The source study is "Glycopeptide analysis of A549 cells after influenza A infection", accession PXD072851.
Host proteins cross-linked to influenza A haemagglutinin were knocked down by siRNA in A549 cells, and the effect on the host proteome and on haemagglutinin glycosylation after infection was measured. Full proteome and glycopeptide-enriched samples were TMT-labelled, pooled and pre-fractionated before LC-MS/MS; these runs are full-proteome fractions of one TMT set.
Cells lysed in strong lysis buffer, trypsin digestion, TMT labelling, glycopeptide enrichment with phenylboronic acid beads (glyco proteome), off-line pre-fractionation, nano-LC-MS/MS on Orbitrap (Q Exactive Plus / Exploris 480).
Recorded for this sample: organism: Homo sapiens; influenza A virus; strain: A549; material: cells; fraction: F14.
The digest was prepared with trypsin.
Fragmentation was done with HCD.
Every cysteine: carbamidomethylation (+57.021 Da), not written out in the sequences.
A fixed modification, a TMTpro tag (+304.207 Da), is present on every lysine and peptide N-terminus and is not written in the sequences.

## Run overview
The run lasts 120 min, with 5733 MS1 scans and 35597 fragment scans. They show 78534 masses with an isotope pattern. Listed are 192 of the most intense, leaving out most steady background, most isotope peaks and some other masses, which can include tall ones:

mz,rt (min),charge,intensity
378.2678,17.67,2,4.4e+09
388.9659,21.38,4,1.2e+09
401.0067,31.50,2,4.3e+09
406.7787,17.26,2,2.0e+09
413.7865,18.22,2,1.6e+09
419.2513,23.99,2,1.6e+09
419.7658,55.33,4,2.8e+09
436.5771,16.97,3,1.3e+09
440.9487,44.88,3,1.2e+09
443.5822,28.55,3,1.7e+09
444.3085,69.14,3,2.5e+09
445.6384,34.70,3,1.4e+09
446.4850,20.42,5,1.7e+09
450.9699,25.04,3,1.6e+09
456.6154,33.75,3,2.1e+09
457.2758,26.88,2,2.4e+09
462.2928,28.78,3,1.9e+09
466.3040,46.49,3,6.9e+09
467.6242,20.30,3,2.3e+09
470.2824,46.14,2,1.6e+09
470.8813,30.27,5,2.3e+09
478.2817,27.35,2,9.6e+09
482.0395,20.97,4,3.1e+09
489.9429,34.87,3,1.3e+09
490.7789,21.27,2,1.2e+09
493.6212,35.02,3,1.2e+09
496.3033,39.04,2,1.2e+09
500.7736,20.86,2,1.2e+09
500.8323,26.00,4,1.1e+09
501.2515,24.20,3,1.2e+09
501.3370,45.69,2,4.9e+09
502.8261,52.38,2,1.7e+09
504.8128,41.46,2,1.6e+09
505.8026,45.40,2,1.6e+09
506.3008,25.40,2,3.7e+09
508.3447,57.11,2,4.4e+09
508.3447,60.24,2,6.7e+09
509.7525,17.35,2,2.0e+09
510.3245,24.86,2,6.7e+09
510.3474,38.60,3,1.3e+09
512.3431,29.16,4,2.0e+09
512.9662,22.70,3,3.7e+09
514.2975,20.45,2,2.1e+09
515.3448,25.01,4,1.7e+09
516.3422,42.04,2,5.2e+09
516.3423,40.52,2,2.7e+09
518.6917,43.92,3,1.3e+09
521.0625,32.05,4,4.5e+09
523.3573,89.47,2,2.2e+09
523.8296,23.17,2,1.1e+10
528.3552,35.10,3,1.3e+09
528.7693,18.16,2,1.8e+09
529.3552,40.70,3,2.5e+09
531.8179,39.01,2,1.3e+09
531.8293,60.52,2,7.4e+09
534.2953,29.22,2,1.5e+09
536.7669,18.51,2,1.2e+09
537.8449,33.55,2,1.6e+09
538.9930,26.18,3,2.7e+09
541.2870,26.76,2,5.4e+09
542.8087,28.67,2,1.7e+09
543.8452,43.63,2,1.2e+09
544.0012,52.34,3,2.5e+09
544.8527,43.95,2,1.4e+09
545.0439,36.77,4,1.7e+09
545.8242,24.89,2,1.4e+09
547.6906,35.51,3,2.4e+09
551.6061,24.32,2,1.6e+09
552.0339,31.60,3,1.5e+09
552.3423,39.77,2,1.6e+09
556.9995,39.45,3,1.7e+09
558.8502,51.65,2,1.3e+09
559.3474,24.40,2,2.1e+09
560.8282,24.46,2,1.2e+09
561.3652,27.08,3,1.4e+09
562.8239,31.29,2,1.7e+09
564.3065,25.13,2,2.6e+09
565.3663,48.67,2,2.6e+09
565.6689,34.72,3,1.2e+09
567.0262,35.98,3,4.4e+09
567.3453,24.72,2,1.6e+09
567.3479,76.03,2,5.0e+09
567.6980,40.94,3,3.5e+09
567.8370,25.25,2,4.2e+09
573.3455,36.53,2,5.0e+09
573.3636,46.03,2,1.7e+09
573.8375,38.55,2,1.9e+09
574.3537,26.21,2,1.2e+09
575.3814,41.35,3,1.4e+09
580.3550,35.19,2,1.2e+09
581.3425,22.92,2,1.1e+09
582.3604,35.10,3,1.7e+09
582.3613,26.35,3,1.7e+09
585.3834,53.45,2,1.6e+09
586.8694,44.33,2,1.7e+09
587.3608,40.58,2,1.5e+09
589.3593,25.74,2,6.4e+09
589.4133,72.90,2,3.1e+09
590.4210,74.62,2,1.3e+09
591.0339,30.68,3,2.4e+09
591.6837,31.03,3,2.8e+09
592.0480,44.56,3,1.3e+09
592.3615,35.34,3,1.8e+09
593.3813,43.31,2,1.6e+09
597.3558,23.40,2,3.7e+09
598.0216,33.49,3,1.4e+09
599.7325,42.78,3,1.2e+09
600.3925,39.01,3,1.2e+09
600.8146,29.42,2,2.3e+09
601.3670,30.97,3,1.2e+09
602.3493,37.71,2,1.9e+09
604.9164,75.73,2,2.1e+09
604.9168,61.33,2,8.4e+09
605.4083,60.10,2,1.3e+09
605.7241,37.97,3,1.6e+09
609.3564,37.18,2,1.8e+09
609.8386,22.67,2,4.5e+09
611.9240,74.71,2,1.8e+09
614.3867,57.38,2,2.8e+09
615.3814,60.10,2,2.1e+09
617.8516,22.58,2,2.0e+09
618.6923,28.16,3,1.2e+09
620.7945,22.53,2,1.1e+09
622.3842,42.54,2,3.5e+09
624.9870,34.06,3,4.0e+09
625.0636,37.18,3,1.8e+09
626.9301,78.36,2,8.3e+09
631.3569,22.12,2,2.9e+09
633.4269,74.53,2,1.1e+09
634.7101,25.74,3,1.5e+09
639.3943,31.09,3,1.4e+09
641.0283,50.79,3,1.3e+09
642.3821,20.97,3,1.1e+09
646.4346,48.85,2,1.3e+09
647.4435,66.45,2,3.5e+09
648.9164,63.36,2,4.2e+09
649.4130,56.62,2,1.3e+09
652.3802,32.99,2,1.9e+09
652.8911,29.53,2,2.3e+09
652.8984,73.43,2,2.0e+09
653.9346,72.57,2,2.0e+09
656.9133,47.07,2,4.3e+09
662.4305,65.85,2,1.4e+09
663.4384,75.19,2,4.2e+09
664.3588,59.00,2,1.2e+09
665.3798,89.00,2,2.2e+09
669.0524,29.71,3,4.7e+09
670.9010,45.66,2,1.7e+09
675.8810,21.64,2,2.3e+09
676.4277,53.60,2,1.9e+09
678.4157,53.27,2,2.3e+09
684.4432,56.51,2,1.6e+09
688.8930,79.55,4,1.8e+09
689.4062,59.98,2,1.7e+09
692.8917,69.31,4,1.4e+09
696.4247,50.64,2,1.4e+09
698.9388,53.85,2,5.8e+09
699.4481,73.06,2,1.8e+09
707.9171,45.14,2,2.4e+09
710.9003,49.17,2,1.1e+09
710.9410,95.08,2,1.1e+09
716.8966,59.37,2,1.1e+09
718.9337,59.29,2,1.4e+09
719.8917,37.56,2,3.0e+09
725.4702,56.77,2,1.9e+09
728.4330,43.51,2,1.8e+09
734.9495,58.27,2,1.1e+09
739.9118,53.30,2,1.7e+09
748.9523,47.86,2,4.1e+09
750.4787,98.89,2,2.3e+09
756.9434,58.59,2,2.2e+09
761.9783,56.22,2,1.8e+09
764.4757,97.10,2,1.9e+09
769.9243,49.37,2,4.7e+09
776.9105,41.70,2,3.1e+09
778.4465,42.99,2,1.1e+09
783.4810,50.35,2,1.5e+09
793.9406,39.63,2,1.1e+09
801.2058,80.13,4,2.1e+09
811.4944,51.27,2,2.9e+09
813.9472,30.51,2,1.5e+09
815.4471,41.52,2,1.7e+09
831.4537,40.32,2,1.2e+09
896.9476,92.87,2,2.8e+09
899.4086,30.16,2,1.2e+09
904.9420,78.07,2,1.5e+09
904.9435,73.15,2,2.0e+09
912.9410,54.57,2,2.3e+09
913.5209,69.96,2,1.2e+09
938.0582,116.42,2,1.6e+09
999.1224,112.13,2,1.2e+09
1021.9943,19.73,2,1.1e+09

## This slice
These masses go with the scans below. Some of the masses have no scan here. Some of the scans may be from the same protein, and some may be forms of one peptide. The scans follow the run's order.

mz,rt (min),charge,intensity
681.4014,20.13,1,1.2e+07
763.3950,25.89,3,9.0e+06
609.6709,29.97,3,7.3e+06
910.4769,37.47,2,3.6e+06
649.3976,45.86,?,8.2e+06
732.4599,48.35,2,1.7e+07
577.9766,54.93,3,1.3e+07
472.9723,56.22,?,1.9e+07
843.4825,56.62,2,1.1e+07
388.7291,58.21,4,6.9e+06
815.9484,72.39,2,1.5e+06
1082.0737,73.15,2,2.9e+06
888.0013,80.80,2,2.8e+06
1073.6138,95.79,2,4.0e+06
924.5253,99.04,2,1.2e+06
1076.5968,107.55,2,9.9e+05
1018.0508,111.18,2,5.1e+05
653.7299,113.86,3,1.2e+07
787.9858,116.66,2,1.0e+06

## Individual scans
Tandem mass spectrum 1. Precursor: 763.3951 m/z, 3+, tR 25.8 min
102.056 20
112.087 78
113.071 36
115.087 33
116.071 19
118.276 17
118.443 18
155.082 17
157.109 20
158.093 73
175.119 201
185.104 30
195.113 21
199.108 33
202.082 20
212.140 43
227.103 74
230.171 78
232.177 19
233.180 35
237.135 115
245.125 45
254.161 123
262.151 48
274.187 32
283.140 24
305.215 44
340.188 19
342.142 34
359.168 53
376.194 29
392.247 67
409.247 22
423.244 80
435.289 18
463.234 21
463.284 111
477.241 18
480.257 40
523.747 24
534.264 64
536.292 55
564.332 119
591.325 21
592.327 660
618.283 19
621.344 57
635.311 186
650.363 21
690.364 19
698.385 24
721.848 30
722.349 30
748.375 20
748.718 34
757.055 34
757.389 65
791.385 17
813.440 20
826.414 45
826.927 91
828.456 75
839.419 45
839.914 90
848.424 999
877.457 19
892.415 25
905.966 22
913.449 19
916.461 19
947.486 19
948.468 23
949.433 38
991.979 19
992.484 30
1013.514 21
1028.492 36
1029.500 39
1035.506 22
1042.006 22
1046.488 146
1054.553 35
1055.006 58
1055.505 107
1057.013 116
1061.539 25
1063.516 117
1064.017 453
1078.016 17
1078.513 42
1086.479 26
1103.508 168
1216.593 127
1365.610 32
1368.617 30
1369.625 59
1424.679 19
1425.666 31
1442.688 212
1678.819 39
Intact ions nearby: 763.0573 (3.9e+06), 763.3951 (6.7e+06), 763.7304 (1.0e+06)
Peptide call: SAEPRPELGPGQETGTNSR selected as M+1
Posterior probability: 99%
From: Microtubule cross-linking factor 1 (MTCL1, Q9Y4B5)
Labelled peaks:
m/z 102.06: E immonium
m/z 112.09: R-NH3 immonium
m/z 155.08: int. GP
m/z 157.11: y1-H2O
m/z 158.09: y1-NH3
m/z 175.12: y1
m/z 199.11: int. EP-CO
m/z 202.08: int. NS
m/z 227.10: int. EP
m/z 245.13: y2-NH3
m/z 254.16: int. PR
m/z 262.15: y2
m/z 283.14: int. PGQ
m/z 305.22: intact tag
m/z 340.19: int. PEL
m/z 359.17: y3-NH3
m/z 376.19: y3
m/z 392.25: b1
m/z 423.24: b5++
m/z 435.29: a2
m/z 463.28: b2
m/z 477.24: y4
m/z 480.26: int. EPRP
m/z 523.75: y10++
m/z 534.26: y5
m/z 536.29: b7++
m/z 564.33: a3
m/z 592.33: b3
m/z 618.28: y6-NH3
m/z 621.34: b9++
m/z 635.31: y6
m/z 650.36: int. PRPELG
m/z 698.39: b11++
m/z 721.85: y14++
m/z 722.35: y14++ 13C
m/z 757.06: p-H2O+++
m/z 757.39: p-NH3+++
m/z 791.39: y15-NH3++
m/z 826.93: b13++
m/z 828.46: b5-NH3
m/z 839.42: y16-H2O++
m/z 839.91: y16-NH3++
m/z 848.42: y16++
m/z 877.46: b14++
m/z 892.42: y8
m/z 905.97: b15++
m/z 947.49: b16-H2O++
m/z 948.47: y18++
m/z 949.43: y9
m/z 1013.51: b17++
m/z 1046.49: y10
m/z 1054.55: b7-NH3
m/z 1086.48: y11-NH3
m/z 1103.51: y11
m/z 1216.59: y12
m/z 1424.68: y14-H2O
m/z 1425.67: y14-NH3
m/z 1442.69: y14
m/z 1678.82: y16-NH3

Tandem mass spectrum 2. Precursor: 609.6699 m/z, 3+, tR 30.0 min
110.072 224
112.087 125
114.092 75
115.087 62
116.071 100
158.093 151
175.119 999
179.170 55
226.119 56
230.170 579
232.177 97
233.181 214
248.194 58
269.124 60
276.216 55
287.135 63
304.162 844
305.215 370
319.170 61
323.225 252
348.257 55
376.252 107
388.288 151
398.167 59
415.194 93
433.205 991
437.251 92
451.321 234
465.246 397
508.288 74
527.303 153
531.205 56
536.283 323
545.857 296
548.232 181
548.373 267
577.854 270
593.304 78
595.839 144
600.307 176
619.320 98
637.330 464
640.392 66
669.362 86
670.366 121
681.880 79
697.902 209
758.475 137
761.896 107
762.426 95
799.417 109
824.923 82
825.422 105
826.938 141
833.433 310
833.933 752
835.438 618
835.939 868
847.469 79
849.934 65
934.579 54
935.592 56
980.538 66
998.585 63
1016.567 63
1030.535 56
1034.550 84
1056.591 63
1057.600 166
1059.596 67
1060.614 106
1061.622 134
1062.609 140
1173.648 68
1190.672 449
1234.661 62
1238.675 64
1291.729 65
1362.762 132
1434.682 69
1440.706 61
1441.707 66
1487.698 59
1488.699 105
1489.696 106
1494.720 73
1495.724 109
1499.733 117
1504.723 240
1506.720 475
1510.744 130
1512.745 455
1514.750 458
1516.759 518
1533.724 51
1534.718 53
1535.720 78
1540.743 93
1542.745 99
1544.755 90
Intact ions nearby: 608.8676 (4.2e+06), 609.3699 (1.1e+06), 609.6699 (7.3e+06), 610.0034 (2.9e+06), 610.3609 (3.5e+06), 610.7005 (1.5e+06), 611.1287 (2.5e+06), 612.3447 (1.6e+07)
Peptide call: CATPLKDEER
Posterior probability: 99%
From: Transformation/transcription domain-associated protein (TRRAP, Q9Y4A5)
Labelled peaks:
m/z 112.09: R-NH3 immonium
m/z 158.09: y1-NH3
m/z 175.12: y1
m/z 287.14: y2-NH3
m/z 304.16: y2
m/z 305.22: intact tag
m/z 415.19: y3-H2O
m/z 433.21: y3
m/z 437.25: a1
m/z 465.25: b1
m/z 508.29: a2
m/z 531.21: y4-NH3
m/z 536.28: b2
m/z 548.23: y4
m/z 595.84: y7++
m/z 619.32: b3-H2O
m/z 637.33: b3
m/z 640.39: b6++
m/z 681.88: y9++
m/z 697.90: b7++
m/z 758.48: int. PLKD
m/z 762.43: b8++
m/z 826.94: b9++
m/z 847.47: b5
m/z 980.54: y5
m/z 1016.57: int. PLKDEE
m/z 1173.65: y7-NH3
m/z 1190.67: y7
m/z 1291.73: y8
m/z 1362.76: y9

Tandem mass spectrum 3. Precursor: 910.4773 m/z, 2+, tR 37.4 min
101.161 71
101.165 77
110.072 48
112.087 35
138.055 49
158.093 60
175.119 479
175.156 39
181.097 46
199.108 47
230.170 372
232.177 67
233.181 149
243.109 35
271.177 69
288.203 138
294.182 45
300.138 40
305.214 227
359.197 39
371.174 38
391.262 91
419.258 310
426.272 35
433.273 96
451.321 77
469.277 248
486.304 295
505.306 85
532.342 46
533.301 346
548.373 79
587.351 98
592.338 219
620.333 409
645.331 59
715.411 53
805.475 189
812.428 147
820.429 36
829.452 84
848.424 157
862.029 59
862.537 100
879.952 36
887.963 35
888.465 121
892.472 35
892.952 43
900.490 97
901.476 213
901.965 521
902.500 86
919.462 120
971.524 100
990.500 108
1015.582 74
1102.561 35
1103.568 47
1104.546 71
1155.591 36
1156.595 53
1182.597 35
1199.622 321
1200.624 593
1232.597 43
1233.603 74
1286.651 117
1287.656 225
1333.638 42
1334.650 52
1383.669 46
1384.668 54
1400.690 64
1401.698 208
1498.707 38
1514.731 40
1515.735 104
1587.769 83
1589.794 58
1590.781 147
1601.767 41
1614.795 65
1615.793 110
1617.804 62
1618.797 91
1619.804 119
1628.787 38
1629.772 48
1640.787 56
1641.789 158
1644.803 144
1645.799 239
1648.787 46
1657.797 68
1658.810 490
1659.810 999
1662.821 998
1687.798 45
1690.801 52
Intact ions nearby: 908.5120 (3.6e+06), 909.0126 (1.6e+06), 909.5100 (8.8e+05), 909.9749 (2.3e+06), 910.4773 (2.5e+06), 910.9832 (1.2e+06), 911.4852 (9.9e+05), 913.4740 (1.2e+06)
Peptide call: NNSPMAANQTPTLR selected as M+1
Posterior probability: 99%
From: Transformation/transcription domain-associated protein (TRRAP, Q9Y4A5)
Labelled peaks:
m/z 112.09: R-NH3 immonium
m/z 158.09: y1-NH3
m/z 175.12: y1
m/z 271.18: y2-NH3
m/z 288.20: y2
m/z 300.14: int. PMA
m/z 305.21: intact tag
m/z 371.17: int. PMAA
m/z 391.26: a1
m/z 419.26: b1
m/z 469.28: y4-NH3
m/z 486.30: y4
m/z 505.31: a2
m/z 533.30: b2
m/z 587.35: y5
m/z 592.34: a3
m/z 620.33: b3
m/z 715.41: y6
m/z 812.43: y7-NH3
m/z 820.43: a5
m/z 829.45: y7
m/z 848.42: b5
m/z 900.49: y8
m/z 919.46: b6
m/z 971.52: y9
m/z 990.50: b7
m/z 1102.56: y10
m/z 1103.57: y10 13C
m/z 1104.55: b8
m/z 1182.60: y11-NH3
m/z 1199.62: y11
m/z 1200.62: y11 13C
m/z 1232.60: b9
m/z 1233.60: b9 13C
m/z 1286.65: y12
m/z 1287.66: y12 13C
m/z 1333.64: b10
m/z 1334.65: b10 13C
m/z 1383.67: y13-NH3
m/z 1384.67: y13-NH3 13C
m/z 1400.69: y13
m/z 1401.70: y13 13C
m/z 1514.73: b12-NH3
m/z 1515.74: b12-NH3 13C

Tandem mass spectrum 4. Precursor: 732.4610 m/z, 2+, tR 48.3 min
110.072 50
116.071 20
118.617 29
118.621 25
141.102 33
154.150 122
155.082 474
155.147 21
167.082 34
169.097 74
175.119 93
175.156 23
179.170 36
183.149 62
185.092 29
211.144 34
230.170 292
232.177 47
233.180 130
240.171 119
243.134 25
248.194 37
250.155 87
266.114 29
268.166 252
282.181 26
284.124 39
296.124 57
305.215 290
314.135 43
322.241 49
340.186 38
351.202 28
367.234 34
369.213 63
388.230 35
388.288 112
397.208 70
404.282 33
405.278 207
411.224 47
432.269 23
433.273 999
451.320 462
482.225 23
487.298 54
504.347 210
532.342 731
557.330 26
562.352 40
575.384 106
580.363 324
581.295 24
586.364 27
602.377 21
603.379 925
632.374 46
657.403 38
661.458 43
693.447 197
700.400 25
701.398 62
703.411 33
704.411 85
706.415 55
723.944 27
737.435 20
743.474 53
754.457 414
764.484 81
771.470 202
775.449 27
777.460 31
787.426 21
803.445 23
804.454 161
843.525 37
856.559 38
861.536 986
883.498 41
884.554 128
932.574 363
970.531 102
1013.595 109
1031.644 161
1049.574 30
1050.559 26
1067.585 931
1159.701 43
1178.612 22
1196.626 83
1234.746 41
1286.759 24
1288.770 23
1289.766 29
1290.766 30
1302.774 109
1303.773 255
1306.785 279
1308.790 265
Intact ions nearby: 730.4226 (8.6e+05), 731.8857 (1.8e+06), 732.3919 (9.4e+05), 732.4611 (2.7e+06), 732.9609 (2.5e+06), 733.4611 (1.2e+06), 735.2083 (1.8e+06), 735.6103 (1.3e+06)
Peptide call: QVAPAIEK
Posterior probability: 99%
From: Microtubule cross-linking factor 1 (MTCL1, Q9Y4B5)
Labelled peaks:
m/z 141.10: int. AP-CO
m/z 169.10: int. AP
m/z 243.13: int. IE
m/z 268.17: int. VAP
m/z 282.18: int. PAI
m/z 305.22: intact tag
m/z 405.28: a1
m/z 411.22: int. PAIE
m/z 433.27: b1
m/z 451.32: y1
m/z 504.35: a2
m/z 532.34: b2
m/z 562.35: y2-H2O
m/z 575.38: a3
m/z 580.36: y2
m/z 603.38: b3
m/z 693.45: y3
m/z 723.94: p-NH3++
m/z 743.47: a5
m/z 764.48: y4
m/z 771.47: b5
m/z 843.53: y5-H2O
m/z 856.56: a6
m/z 861.54: y5
m/z 884.55: b6
m/z 932.57: y6
m/z 1013.60: b7
m/z 1031.64: y7

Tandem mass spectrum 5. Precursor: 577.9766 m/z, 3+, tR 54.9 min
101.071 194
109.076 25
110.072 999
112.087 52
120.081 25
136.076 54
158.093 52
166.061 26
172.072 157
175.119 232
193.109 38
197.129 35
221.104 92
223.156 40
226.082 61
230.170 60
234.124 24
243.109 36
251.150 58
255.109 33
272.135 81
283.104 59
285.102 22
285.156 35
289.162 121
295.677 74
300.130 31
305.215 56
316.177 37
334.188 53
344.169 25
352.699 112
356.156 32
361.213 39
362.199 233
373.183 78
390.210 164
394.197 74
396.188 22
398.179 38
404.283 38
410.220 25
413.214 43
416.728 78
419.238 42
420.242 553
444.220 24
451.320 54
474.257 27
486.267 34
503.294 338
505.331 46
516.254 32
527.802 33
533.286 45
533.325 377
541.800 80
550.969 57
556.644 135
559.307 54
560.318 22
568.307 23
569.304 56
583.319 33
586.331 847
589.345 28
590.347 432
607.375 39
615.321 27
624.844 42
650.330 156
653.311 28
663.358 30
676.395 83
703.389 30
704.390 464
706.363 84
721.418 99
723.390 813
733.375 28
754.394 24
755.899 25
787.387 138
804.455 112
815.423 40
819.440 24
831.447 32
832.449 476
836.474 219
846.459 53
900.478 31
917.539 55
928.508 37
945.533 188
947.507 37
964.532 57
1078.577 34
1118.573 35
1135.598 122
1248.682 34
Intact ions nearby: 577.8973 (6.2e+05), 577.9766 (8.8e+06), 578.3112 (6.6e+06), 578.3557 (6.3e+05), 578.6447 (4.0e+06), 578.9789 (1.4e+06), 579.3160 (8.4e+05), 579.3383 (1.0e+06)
Peptide call: DIGNQLHM(ox)LTNR
Posterior probability: 99%
From: Transformation/transcription domain-associated protein (TRRAP, Q9Y4A5)
Labelled peaks:
m/z 101.07: Q immonium
m/z 110.07: H immonium
m/z 112.09: R-NH3 immonium
m/z 158.09: y1-NH3
m/z 172.07: int. GN
m/z 175.12: y1
m/z 223.16: int. LH-CO
m/z 243.11: int. NQ
m/z 251.15: int. LH
m/z 272.14: y2-NH3
m/z 285.10: int. HM(ox)
m/z 285.16: int. IGN
m/z 289.16: y2
m/z 300.13: int. GNQ
m/z 305.22: intact tag
m/z 362.20: y6-CH4SO++
m/z 373.18: y3-NH3
m/z 390.21: y3
m/z 394.20: y6++
m/z 413.21: int. IGNQ
m/z 420.24: b1
m/z 486.27: y4-NH3
m/z 503.29: y4
m/z 505.33: a2
m/z 533.29: b7-NH3++
m/z 533.33: b2
m/z 541.80: b7++
m/z 556.64: p-CH4SO+++
m/z 586.33: y5-CH4SO
m/z 590.35: b3
m/z 615.32: b8++
m/z 650.33: y5
m/z 676.40: a4
m/z 704.39: b4
m/z 723.39: y6-CH4SO
m/z 787.39: y6
m/z 804.46: a5
m/z 815.42: b5-NH3
m/z 832.45: b5
m/z 836.47: y7-CH4SO
m/z 900.48: y7
m/z 917.54: a6
m/z 928.51: b6-NH3
m/z 945.53: b6
m/z 964.53: y8-CH4SO
m/z 1078.58: y9-CH4SO
m/z 1135.60: y10-CH4SO
m/z 1248.68: y11-CH4SO

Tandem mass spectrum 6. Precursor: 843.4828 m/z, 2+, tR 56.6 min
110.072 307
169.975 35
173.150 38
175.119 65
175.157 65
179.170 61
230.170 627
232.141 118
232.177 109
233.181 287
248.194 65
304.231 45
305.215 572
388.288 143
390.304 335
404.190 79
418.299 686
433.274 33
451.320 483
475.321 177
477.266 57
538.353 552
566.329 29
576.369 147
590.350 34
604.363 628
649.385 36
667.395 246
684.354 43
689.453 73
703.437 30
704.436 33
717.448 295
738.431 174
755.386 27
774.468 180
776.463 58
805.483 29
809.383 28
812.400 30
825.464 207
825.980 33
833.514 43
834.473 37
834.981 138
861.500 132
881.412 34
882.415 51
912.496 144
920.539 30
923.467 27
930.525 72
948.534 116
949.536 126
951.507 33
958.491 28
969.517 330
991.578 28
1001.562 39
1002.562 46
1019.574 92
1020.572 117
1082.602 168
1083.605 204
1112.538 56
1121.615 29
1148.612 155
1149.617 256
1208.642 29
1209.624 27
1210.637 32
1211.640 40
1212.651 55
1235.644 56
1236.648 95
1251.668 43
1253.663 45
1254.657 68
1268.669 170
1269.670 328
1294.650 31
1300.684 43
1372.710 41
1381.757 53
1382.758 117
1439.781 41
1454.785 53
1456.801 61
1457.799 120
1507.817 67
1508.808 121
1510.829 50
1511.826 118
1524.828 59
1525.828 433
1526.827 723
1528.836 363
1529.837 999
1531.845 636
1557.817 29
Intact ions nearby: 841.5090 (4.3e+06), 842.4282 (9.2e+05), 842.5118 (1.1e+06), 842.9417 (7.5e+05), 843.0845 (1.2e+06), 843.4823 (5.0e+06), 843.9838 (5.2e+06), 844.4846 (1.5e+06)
Peptide call: LGELGSSAESK
Posterior probability: 99%
From: Microtubule cross-linking factor 1 (MTCL1, Q9Y4B5)
Labelled peaks:
m/z 305.22: intact tag
m/z 390.30: a1
m/z 418.30: b1
m/z 451.32: y1
m/z 475.32: b2
m/z 538.35: y2
m/z 576.37: a3
m/z 604.36: b3
m/z 649.39: y3-H2O
m/z 667.40: y3
m/z 689.45: a4
m/z 717.45: b4
m/z 738.43: y4
m/z 774.47: b5
m/z 825.46: y5
m/z 834.47: p-H2O++
m/z 861.50: b6
m/z 912.50: y6
m/z 920.54: a7
m/z 930.53: b7-H2O
m/z 948.53: b7
m/z 949.54: b7 13C
m/z 951.51: y7-H2O
m/z 969.52: y7
m/z 991.58: a8
m/z 1001.56: b8-H2O
m/z 1002.56: b8-H2O 13C
m/z 1019.57: b8
m/z 1020.57: b8 13C
m/z 1082.60: y8
m/z 1083.61: y8 13C
m/z 1148.61: b9
m/z 1211.64: y9
m/z 1212.65: y9 13C
m/z 1235.64: b10
m/z 1268.67: y10

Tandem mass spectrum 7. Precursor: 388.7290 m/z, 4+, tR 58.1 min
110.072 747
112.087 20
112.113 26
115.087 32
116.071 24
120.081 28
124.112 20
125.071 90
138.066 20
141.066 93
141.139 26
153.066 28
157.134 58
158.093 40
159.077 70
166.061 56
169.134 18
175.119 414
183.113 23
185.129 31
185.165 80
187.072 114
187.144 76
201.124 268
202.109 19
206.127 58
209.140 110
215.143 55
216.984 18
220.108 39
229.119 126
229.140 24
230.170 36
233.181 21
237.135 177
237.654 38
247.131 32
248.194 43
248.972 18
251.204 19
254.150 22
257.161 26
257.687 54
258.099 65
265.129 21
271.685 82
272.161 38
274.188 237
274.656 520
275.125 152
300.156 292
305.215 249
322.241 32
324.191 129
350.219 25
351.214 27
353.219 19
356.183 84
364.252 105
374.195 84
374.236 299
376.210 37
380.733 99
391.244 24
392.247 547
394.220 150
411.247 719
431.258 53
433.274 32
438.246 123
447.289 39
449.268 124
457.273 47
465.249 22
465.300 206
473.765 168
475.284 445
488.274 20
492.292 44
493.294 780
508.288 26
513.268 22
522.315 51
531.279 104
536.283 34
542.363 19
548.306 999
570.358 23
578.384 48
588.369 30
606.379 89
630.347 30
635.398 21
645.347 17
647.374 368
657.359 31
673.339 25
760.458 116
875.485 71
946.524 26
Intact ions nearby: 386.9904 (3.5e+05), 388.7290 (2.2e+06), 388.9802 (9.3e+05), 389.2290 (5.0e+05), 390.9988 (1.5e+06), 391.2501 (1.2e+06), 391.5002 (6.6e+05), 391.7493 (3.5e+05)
Peptide call: STLADLVHHVR
Posterior probability: 99%
From: Transformation/transcription domain-associated protein (TRRAP, Q9Y4A5)
Labelled peaks:
m/z 110.07: H immonium
m/z 112.09: R-NH3 immonium
m/z 157.13: int. LA-CO
m/z 158.09: y1-NH3
m/z 159.08: int. AD-CO
m/z 175.12: y1
m/z 185.13: int. LA
m/z 187.07: int. AD
m/z 201.12: int. DL-CO
m/z 206.13: y3++
m/z 209.14: int. VH-CO
m/z 229.12: int. DL
m/z 237.14: int. VH
m/z 247.13: int. HH-CO
m/z 257.16: y2-NH3
m/z 274.19: y2
m/z 274.66: y4++
m/z 275.13: int. HH
m/z 300.16: int. LAD
m/z 305.22: intact tag
m/z 324.19: y5++
m/z 350.22: int. LVH
m/z 364.25: a1
m/z 374.20: int. VHH
m/z 380.73: y6++
m/z 392.25: b1
m/z 394.22: y3-NH3
m/z 411.25: y3
m/z 438.25: y7++
m/z 465.25: y8-NH3++
m/z 465.30: a2
m/z 473.77: y8++
m/z 475.28: b2-H2O
m/z 493.29: b2
m/z 531.28: y4-NH3
m/z 548.31: y4
m/z 578.38: a3
m/z 588.37: b3-H2O
m/z 606.38: b3
m/z 630.35: y5-NH3
m/z 647.37: y5
m/z 760.46: y6
m/z 875.49: y7
m/z 946.52: y8

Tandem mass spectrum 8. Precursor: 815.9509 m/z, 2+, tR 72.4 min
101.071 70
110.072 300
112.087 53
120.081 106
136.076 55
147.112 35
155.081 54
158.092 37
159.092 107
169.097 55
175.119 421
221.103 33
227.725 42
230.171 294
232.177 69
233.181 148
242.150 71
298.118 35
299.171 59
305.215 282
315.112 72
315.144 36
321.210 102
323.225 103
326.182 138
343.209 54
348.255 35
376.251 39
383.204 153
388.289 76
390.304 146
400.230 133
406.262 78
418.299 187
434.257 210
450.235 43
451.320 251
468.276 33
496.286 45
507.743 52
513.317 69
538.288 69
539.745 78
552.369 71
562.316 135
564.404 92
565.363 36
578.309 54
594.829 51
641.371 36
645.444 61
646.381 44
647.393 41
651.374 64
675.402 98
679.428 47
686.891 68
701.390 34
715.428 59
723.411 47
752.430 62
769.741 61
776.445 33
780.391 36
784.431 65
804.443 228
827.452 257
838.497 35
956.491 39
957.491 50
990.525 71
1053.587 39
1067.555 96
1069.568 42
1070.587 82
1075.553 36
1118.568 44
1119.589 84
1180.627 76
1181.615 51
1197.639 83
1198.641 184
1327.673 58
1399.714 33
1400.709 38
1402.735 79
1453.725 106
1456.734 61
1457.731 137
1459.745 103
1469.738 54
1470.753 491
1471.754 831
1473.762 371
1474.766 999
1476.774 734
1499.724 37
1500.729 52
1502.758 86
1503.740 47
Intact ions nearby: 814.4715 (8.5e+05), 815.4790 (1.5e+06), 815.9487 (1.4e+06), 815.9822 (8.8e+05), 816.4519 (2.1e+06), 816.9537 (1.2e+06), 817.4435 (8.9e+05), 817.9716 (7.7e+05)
Peptide call: EQLEWQLGPAR
Posterior probability: 99%
From: Microtubule cross-linking factor 1 (MTCL1, Q9Y4B5)
Labelled peaks:
m/z 101.07: Q immonium
m/z 112.09: R-NH3 immonium
m/z 158.09: y1-NH3
m/z 159.09: W immonium
m/z 175.12: y1
m/z 299.17: int. QLG
m/z 305.22: intact tag
m/z 326.18: y3-NH3
m/z 343.21: y3
m/z 383.20: y4-NH3
m/z 400.23: y4
m/z 406.26: a1
m/z 434.26: b1
m/z 496.29: y5-NH3
m/z 513.32: y5
m/z 562.32: b2
m/z 641.37: y6
m/z 675.40: b3
m/z 776.45: a4
m/z 804.44: b4
m/z 827.45: y7
m/z 956.49: y8
m/z 990.53: b5
m/z 1197.64: y10

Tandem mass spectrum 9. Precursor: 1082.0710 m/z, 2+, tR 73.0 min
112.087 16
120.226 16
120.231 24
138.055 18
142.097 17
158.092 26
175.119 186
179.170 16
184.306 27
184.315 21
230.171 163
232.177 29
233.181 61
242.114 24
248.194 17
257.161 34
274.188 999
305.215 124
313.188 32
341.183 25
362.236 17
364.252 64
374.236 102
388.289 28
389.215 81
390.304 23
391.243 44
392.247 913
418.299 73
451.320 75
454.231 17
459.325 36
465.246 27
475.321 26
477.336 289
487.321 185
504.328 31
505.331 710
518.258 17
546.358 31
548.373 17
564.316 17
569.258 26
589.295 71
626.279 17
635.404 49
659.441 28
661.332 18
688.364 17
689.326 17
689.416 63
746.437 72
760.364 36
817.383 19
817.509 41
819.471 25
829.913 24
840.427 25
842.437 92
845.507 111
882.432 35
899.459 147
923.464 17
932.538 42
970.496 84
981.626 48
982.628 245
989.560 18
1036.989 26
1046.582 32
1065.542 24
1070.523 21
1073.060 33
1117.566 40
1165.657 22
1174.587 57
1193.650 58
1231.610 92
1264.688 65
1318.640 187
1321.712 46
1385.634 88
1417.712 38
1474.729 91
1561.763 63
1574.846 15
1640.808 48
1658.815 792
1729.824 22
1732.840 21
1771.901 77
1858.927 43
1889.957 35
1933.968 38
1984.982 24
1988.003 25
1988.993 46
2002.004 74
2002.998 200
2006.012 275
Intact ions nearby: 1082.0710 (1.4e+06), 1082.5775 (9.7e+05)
Peptide call: SIPSGVSGGFAGPGVAEDVR
Posterior probability: 99%
From: Microtubule cross-linking factor 1 (MTCL1, Q9Y4B5)
Labelled peaks:
m/z 112.09: R-NH3 immonium
m/z 158.09: y1-NH3
m/z 175.12: y1
m/z 242.11: int. PSG
m/z 257.16: y2-NH3
m/z 274.19: y2
m/z 305.22: intact tag
m/z 341.18: int. PSGV
m/z 364.25: a1
m/z 389.22: y3
m/z 392.25: b1
m/z 454.23: int. PGVAE
m/z 477.34: a2
m/z 487.32: b2-H2O
m/z 505.33: b2
m/z 518.26: y4
m/z 569.26: int. PGVAED
m/z 589.30: y5
m/z 688.36: y6
m/z 689.42: b4
m/z 746.44: b5
m/z 817.51: a6
m/z 829.91: y18++
m/z 842.44: y8
m/z 845.51: b6
m/z 882.43: y9-NH3
m/z 899.46: y9
m/z 932.54: b7
m/z 970.50: y10
m/z 989.56: b8
m/z 1046.58: b9
m/z 1073.06: p-H2O++
m/z 1117.57: y11
m/z 1165.66: a10
m/z 1174.59: y12
m/z 1193.65: b10
m/z 1231.61: y13
m/z 1264.69: b11
m/z 1318.64: y14
m/z 1321.71: b12
m/z 1417.71: y15
m/z 1474.73: y16
m/z 1561.76: y17
m/z 1574.85: b15
m/z 1640.81: y18-H2O
m/z 1658.82: y18
m/z 1771.90: y19
m/z 1889.96: b18

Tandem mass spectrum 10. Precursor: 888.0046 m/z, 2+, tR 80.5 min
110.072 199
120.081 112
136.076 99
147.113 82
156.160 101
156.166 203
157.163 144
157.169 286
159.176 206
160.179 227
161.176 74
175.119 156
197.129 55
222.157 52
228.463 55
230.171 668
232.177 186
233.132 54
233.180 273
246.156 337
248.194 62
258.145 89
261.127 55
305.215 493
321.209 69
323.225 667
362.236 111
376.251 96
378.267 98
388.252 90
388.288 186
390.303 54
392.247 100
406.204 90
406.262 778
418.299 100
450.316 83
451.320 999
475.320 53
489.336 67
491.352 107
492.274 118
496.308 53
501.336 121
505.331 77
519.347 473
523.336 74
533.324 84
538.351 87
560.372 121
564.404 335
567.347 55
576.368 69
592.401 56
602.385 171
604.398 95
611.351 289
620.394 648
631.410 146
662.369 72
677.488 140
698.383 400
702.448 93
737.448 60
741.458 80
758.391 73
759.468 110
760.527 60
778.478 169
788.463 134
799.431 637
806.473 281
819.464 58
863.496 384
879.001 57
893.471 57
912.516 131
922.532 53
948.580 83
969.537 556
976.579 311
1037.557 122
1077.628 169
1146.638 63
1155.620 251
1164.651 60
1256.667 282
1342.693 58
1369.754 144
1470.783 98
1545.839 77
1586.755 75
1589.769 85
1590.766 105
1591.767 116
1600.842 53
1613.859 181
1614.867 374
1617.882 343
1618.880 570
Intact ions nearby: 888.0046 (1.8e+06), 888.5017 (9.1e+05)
Peptide call: TITWGITSCK
Posterior probability: 99%
From: Transformation/transcription domain-associated protein (TRRAP, Q9Y4A5)
Labelled peaks:
m/z 305.22: intact tag
m/z 378.27: a1
m/z 406.26: b1
m/z 451.32: y1
m/z 491.35: a2
m/z 501.34: b2-H2O
m/z 519.35: b2
m/z 592.40: a3
m/z 602.39: b3-H2O
m/z 611.35: y2
m/z 620.39: b3
m/z 698.38: y3
m/z 778.48: a4
m/z 788.46: b4-H2O
m/z 799.43: y4
m/z 806.47: b4
m/z 863.50: b5
m/z 879.00: p-H2O++
m/z 912.52: y5
m/z 948.58: a6
m/z 969.54: y6
m/z 976.58: b6
m/z 1077.63: b7
m/z 1155.62: y7
m/z 1164.65: b8
m/z 1256.67: y8
m/z 1369.75: y9

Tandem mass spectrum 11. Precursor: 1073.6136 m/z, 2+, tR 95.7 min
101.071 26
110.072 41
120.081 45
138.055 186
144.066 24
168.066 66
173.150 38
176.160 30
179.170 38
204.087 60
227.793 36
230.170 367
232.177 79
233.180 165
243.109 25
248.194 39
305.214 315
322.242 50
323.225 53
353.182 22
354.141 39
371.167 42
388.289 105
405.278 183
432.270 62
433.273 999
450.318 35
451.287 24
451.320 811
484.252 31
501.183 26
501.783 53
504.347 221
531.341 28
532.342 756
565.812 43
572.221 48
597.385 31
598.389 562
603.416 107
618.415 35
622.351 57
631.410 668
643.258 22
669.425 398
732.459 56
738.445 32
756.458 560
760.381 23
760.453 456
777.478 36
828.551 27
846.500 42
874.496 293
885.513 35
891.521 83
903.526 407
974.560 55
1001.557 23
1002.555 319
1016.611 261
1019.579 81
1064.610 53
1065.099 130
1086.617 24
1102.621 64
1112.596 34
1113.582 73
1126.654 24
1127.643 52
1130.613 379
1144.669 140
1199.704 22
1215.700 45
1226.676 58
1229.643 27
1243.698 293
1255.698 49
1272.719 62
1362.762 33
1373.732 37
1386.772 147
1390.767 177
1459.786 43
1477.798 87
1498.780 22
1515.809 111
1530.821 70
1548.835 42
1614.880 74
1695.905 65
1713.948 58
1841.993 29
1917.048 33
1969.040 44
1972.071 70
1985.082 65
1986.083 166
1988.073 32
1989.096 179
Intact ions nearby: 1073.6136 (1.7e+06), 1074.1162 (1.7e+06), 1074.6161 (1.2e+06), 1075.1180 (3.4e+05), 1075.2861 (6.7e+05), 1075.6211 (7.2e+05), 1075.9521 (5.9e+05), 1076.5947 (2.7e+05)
Peptide call: QVVENQQLFSAFK
Posterior probability: 99%
From: Microtubule cross-linking factor 1 (MTCL1, Q9Y4B5)
Labelled peaks:
m/z 101.07: Q immonium
m/z 120.08: F immonium
m/z 243.11: int. NQ
m/z 305.21: intact tag
m/z 371.17: int. NQQ
m/z 405.28: a1
m/z 433.27: b1
m/z 451.32: y1
m/z 484.25: int. NQQL
m/z 504.35: a2
m/z 532.34: b2
m/z 598.39: y2
m/z 603.42: a3
m/z 631.41: b3
m/z 669.43: y3
m/z 732.46: a4
m/z 738.45: y4-H2O
m/z 756.46: y4
m/z 760.45: b4
m/z 846.50: a5
m/z 874.50: b5
m/z 885.51: y5-H2O
m/z 903.53: y5
m/z 974.56: a6
m/z 1002.56: b6
m/z 1016.61: y6
m/z 1064.61: p-H2O++
m/z 1065.10: p-NH3++
m/z 1102.62: a7
m/z 1112.60: b7-H2O
m/z 1113.58: b7-NH3
m/z 1126.65: y7-H2O
m/z 1127.64: y7-NH3
m/z 1130.61: b7
m/z 1144.67: y7
m/z 1215.70: a8
m/z 1226.68: b8-NH3
m/z 1243.70: b8
m/z 1255.70: y8-NH3
m/z 1272.72: y8
m/z 1373.73: b9-NH3
m/z 1386.77: y9
m/z 1390.77: b9
m/z 1459.79: b10-H2O
m/z 1477.80: b10
m/z 1498.78: y10-NH3
m/z 1515.81: y10
m/z 1530.82: b11-H2O
m/z 1548.84: b11
m/z 1614.88: y11
m/z 1695.91: b12
m/z 1713.95: y12

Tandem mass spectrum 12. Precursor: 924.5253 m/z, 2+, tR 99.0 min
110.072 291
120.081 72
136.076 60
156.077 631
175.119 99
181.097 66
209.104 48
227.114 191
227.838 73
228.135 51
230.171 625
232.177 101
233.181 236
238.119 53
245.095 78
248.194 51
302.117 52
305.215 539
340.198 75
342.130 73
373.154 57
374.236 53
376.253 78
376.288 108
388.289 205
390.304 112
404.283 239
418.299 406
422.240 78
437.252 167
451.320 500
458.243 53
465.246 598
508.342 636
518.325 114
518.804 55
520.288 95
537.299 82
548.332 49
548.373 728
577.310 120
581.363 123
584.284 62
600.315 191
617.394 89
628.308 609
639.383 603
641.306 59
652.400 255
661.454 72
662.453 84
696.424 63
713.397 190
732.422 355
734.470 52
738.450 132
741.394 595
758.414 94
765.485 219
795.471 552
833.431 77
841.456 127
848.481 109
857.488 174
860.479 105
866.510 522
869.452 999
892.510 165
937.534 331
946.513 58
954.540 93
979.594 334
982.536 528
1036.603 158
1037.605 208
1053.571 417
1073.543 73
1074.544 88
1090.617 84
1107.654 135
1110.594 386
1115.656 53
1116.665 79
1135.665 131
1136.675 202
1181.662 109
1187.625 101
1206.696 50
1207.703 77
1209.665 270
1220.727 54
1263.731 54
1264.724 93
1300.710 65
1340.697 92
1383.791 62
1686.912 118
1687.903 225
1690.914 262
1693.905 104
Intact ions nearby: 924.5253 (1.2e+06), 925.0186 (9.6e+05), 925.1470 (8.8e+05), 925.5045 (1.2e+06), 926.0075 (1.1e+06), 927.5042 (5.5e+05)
Peptide call: CYLQLAGVMGK
Posterior probability: 99%
From: Transformation/transcription domain-associated protein (TRRAP, Q9Y4A5)
Labelled peaks:
m/z 136.08: Y immonium
m/z 228.14: int. AGV
m/z 305.22: intact tag
m/z 437.25: a1
m/z 451.32: y1
m/z 465.25: b1
m/z 508.34: y2
m/z 600.32: a2
m/z 628.31: b2
m/z 639.38: y3
m/z 713.40: a3
m/z 738.45: y4
m/z 741.39: b3
m/z 795.47: y5
m/z 841.46: a4
m/z 866.51: y6
m/z 869.45: b4
m/z 954.54: a5
m/z 979.59: y7
m/z 982.54: b5
m/z 1053.57: b6
m/z 1090.62: y8-NH3
m/z 1107.65: y8
m/z 1110.59: b7
m/z 1181.66: a8
m/z 1209.67: b8
m/z 1220.73: y9
m/z 1340.70: b9
m/z 1383.79: y10

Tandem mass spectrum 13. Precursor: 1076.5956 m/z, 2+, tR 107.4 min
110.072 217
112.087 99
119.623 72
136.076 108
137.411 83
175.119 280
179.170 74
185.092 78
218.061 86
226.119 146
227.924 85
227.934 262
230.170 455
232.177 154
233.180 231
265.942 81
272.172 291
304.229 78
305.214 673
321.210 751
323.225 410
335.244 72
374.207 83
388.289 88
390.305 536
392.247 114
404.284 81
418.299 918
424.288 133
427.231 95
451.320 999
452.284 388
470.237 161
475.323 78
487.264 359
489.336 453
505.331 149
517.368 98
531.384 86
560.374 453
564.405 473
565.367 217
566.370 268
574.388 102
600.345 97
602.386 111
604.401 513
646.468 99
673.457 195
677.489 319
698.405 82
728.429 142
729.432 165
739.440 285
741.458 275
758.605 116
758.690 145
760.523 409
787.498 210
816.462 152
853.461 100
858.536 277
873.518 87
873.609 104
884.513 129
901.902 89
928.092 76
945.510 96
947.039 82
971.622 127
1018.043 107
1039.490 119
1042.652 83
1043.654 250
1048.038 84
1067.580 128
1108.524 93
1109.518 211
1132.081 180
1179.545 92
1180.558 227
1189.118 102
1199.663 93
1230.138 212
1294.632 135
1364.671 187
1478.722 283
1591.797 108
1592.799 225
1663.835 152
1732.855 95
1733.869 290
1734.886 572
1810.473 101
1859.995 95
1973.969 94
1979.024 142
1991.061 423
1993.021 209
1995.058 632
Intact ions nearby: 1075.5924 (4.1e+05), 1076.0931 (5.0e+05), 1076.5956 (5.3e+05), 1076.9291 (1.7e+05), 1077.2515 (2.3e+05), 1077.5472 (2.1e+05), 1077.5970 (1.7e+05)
Peptide call: IAALNALAACN(deam)YLPQSR selected as M+1
Posterior probability: 80%
Close rivals: IAALNALAACNYLPQSR selected as M+2 (prob. 10%)
From: Transformation/transcription domain-associated protein (TRRAP, Q9Y4A5)
Labelled peaks, assuming the first:
m/z 112.09: R-NH3 immonium
m/z 136.08: Y immonium
m/z 175.12: y1
m/z 305.21: intact tag
m/z 374.21: int. YLP
m/z 390.31: a1
m/z 418.30: b1
m/z 470.24: y4-NH3
m/z 487.26: y4
m/z 489.34: b2
m/z 560.37: b3
m/z 600.35: y5
m/z 673.46: b4
m/z 787.50: b5
m/z 858.54: b6
m/z 971.62: b7
m/z 1042.65: b8
m/z 1043.65: b8 13C
m/z 1067.58: p-NH3++
m/z 1109.52: y9
m/z 1180.56: y10
m/z 1364.67: y12
m/z 1478.72: y13
m/z 1591.80: y14
m/z 1592.80: y14 13C
m/z 1733.87: y16
m/z 1734.89: y16 13C

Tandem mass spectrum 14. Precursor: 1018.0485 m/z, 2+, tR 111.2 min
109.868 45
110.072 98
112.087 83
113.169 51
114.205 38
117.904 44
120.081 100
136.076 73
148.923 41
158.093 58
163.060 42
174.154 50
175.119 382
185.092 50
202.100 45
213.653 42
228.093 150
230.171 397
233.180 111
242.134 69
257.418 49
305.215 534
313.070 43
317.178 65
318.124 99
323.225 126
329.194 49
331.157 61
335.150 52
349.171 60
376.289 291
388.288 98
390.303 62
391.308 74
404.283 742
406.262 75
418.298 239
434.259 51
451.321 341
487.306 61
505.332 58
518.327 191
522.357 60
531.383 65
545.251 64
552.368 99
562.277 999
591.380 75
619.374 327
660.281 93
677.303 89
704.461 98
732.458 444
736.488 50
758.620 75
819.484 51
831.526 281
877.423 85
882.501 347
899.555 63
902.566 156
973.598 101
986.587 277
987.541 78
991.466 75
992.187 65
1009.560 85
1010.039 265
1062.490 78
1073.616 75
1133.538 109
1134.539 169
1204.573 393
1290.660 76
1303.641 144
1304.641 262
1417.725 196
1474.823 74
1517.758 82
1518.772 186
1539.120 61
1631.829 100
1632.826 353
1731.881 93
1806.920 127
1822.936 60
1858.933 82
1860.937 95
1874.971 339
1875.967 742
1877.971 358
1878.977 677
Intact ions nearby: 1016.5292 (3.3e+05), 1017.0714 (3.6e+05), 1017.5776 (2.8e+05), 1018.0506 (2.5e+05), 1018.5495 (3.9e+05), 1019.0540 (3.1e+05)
Peptide call: VNTLVAAANSLDNLCR
Posterior probability: 99%
From: Transformation/transcription domain-associated protein (TRRAP, Q9Y4A5)
Labelled peaks:
m/z 112.09: R-NH3 immonium
m/z 158.09: y1-NH3
m/z 175.12: y1
m/z 305.22: intact tag
m/z 318.12: y2-NH3
m/z 335.15: y2
m/z 376.29: a1
m/z 404.28: b1
m/z 518.33: b2
m/z 545.25: y4-NH3
m/z 562.28: y4
m/z 591.38: a3
m/z 619.37: b3
m/z 660.28: y5-NH3
m/z 677.30: y5
m/z 704.46: a4
m/z 732.46: b4
m/z 831.53: b5
m/z 877.42: y7
m/z 902.57: b6
m/z 973.60: b7
m/z 991.47: y8
m/z 1062.49: y9
m/z 1133.54: y10
m/z 1204.57: y11
m/z 1303.64: y12
m/z 1631.83: y15

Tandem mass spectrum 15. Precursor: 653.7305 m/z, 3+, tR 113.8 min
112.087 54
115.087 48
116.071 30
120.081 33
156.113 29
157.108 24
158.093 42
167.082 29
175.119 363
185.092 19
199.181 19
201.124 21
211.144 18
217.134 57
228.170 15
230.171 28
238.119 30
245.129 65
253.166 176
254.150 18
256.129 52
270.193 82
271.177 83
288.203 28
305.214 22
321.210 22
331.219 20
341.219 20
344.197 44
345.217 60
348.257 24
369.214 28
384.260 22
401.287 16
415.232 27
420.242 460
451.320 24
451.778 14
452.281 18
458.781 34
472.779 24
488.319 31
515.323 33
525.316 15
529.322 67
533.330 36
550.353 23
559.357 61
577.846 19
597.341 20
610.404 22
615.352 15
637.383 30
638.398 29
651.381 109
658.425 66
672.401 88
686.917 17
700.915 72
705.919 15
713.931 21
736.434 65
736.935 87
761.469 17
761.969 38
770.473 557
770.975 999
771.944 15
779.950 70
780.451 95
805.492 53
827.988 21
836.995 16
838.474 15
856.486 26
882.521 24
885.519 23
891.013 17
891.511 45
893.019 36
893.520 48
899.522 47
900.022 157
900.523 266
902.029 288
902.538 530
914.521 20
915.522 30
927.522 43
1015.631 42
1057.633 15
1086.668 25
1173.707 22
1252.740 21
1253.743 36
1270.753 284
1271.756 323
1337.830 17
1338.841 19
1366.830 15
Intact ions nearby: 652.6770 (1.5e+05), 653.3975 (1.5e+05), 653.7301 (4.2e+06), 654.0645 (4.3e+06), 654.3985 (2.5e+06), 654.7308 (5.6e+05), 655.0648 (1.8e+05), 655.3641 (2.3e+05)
Peptide call: DLRPSALPFVASLIR
Posterior probability: 99%
From: Transformation/transcription domain-associated protein (TRRAP, Q9Y4A5)
Labelled peaks:
m/z 112.09: R-NH3 immonium
m/z 120.08: F immonium
m/z 157.11: y1-H2O
m/z 158.09: y1-NH3
m/z 167.08: int. PS-H2O
m/z 175.12: y1
m/z 185.09: int. PS
m/z 201.12: int. SL
m/z 211.14: int. LP
m/z 217.13: int. PF-CO
m/z 238.12: int. PSA-H2O
m/z 245.13: int. PF
m/z 256.13: int. PSA
m/z 270.19: y2-H2O
m/z 271.18: y2-NH3
m/z 288.20: y2
m/z 305.21: intact tag
m/z 344.20: int. PFV
m/z 345.22: b3++
m/z 369.21: int. PSAL
m/z 384.26: y3-NH3
m/z 401.29: y3
m/z 415.23: int. PFVA
m/z 420.24: b1
m/z 451.78: y8++
m/z 472.78: b6++
m/z 488.32: y4
m/z 529.32: b7++
m/z 533.33: b2
m/z 559.36: y5
m/z 577.85: b8++
m/z 615.35: int. PFVASL
m/z 651.38: b9++
m/z 658.43: y6
m/z 672.40: b3-NH3
m/z 700.92: b10++
m/z 713.93: y13++
m/z 736.43: b11++
m/z 736.94: b11++ 13C
m/z 761.47: y14-H2O++
m/z 770.47: y14++
m/z 770.98: y14++ 13C
m/z 779.95: b12++
m/z 780.45: b12++ 13C
m/z 805.49: y7
m/z 856.49: b5-NH3
m/z 885.52: y8-NH3
m/z 927.52: b6-NH3
m/z 1015.63: y9
m/z 1057.63: b7
m/z 1086.67: y10
m/z 1173.71: y11
m/z 1252.74: y12-H2O
m/z 1270.75: y12
m/z 1271.76: y12 13C

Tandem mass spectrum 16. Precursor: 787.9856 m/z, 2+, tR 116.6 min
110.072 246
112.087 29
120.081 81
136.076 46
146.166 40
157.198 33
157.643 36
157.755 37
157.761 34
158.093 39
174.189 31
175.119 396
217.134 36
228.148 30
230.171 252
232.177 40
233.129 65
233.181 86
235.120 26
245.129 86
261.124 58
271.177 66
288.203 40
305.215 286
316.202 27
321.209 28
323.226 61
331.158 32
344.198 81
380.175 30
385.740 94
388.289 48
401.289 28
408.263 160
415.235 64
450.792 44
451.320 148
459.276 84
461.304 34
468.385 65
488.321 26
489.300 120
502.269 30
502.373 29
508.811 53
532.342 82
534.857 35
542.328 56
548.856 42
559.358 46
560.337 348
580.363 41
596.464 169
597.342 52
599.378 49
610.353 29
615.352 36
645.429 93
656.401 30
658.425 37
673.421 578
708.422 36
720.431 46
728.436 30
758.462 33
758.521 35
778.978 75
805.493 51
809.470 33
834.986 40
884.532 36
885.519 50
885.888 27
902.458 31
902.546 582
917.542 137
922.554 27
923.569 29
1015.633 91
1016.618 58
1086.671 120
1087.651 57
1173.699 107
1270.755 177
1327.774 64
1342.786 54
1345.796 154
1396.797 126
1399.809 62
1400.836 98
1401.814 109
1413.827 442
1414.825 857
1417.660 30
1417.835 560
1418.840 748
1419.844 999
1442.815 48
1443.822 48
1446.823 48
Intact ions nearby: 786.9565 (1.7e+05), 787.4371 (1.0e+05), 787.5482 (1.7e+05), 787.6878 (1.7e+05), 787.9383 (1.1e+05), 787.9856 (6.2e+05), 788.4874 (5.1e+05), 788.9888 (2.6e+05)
Against scan 15, this peptide measures about 384.21 Da lighter. Shared peaks include that scan's y3, y4, y5, y6, y7, y9, y10 and y11. Shifted by that mass: scan 15's b7 to 673.42 (b4 here).
Peptide call: PSALPFVASLIR
Posterior probability: 99%
From: Transformation/transcription domain-associated protein (TRRAP, Q9Y4A5)
Labelled peaks:
m/z 112.09: R-NH3 immonium
m/z 120.08: F immonium
m/z 158.09: y1-NH3
m/z 175.12: y1
m/z 271.18: y2-NH3
m/z 288.20: y2
m/z 305.22: intact tag
m/z 344.20: int. PFV
m/z 401.29: y3
m/z 415.24: int. PFVA
m/z 461.30: a2
m/z 488.32: y4
m/z 489.30: b2
m/z 502.27: int. PFVAS
m/z 532.34: a3
m/z 542.33: b3-H2O
m/z 559.36: y5
m/z 560.34: b3
m/z 615.35: int. PFVASL
m/z 645.43: a4
m/z 658.43: y6
m/z 673.42: b4
m/z 778.98: p-H2O++
m/z 805.49: y7
m/z 884.53: y8-H2O
m/z 885.52: y8-NH3
m/z 902.55: y8
m/z 917.54: b6
m/z 1015.63: y9
m/z 1016.62: b7
m/z 1086.67: y10
m/z 1087.65: b8
m/z 1173.70: y11

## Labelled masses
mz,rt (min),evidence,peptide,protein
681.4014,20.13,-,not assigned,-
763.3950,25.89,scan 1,SAEPRPELGPGQETGTNSR selected as M+1,MTCL1
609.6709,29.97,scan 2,CATPLKDEER,TRRAP
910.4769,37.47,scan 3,NNSPMAANQTPTLR selected as M+1,TRRAP
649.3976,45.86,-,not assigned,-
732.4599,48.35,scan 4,QVAPAIEK,MTCL1
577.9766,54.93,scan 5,DIGNQLHM(ox)LTNR,TRRAP
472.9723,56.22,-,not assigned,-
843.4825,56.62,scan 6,LGELGSSAESK,MTCL1
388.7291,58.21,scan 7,STLADLVHHVR,TRRAP
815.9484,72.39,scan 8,EQLEWQLGPAR,MTCL1
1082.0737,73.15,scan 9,SIPSGVSGGFAGPGVAEDVR,MTCL1
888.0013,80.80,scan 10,TITWGITSCK,TRRAP
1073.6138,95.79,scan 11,QVVENQQLFSAFK,MTCL1
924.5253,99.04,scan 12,CYLQLAGVMGK,TRRAP
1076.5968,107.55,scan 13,IAALNALAACN(deam)YLPQSR selected as M+1 (uncertain),TRRAP
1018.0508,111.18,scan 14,VNTLVAAANSLDNLCR,TRRAP
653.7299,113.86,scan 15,DLRPSALPFVASLIR,TRRAP
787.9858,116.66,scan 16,PSALPFVASLIR,TRRAP

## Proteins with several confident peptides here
- Scans 1, 4, 6, 8, 9 and 11: 6 peptides of Microtubule cross-linking factor 1 (MTCL1, Q9Y4B5). These scans cover residues 284-303, 942-952, 1131-1143, 1196-1206, 1688-1695 and 1791-1809 of its 1905 residues.
- Scans 2, 3, 5, 7, 10, 12, 13, 14, 15 and 16: 10 peptides of Transformation/transcription domain-associated protein (TRRAP, Q9Y4A5). These scans cover residues 377-387, 559-568, 1033-1047, 1217-1226, 1367-1383, 2377-2390, 2583-2594, 3085-3095 and 3835-3850 of its 3859 residues.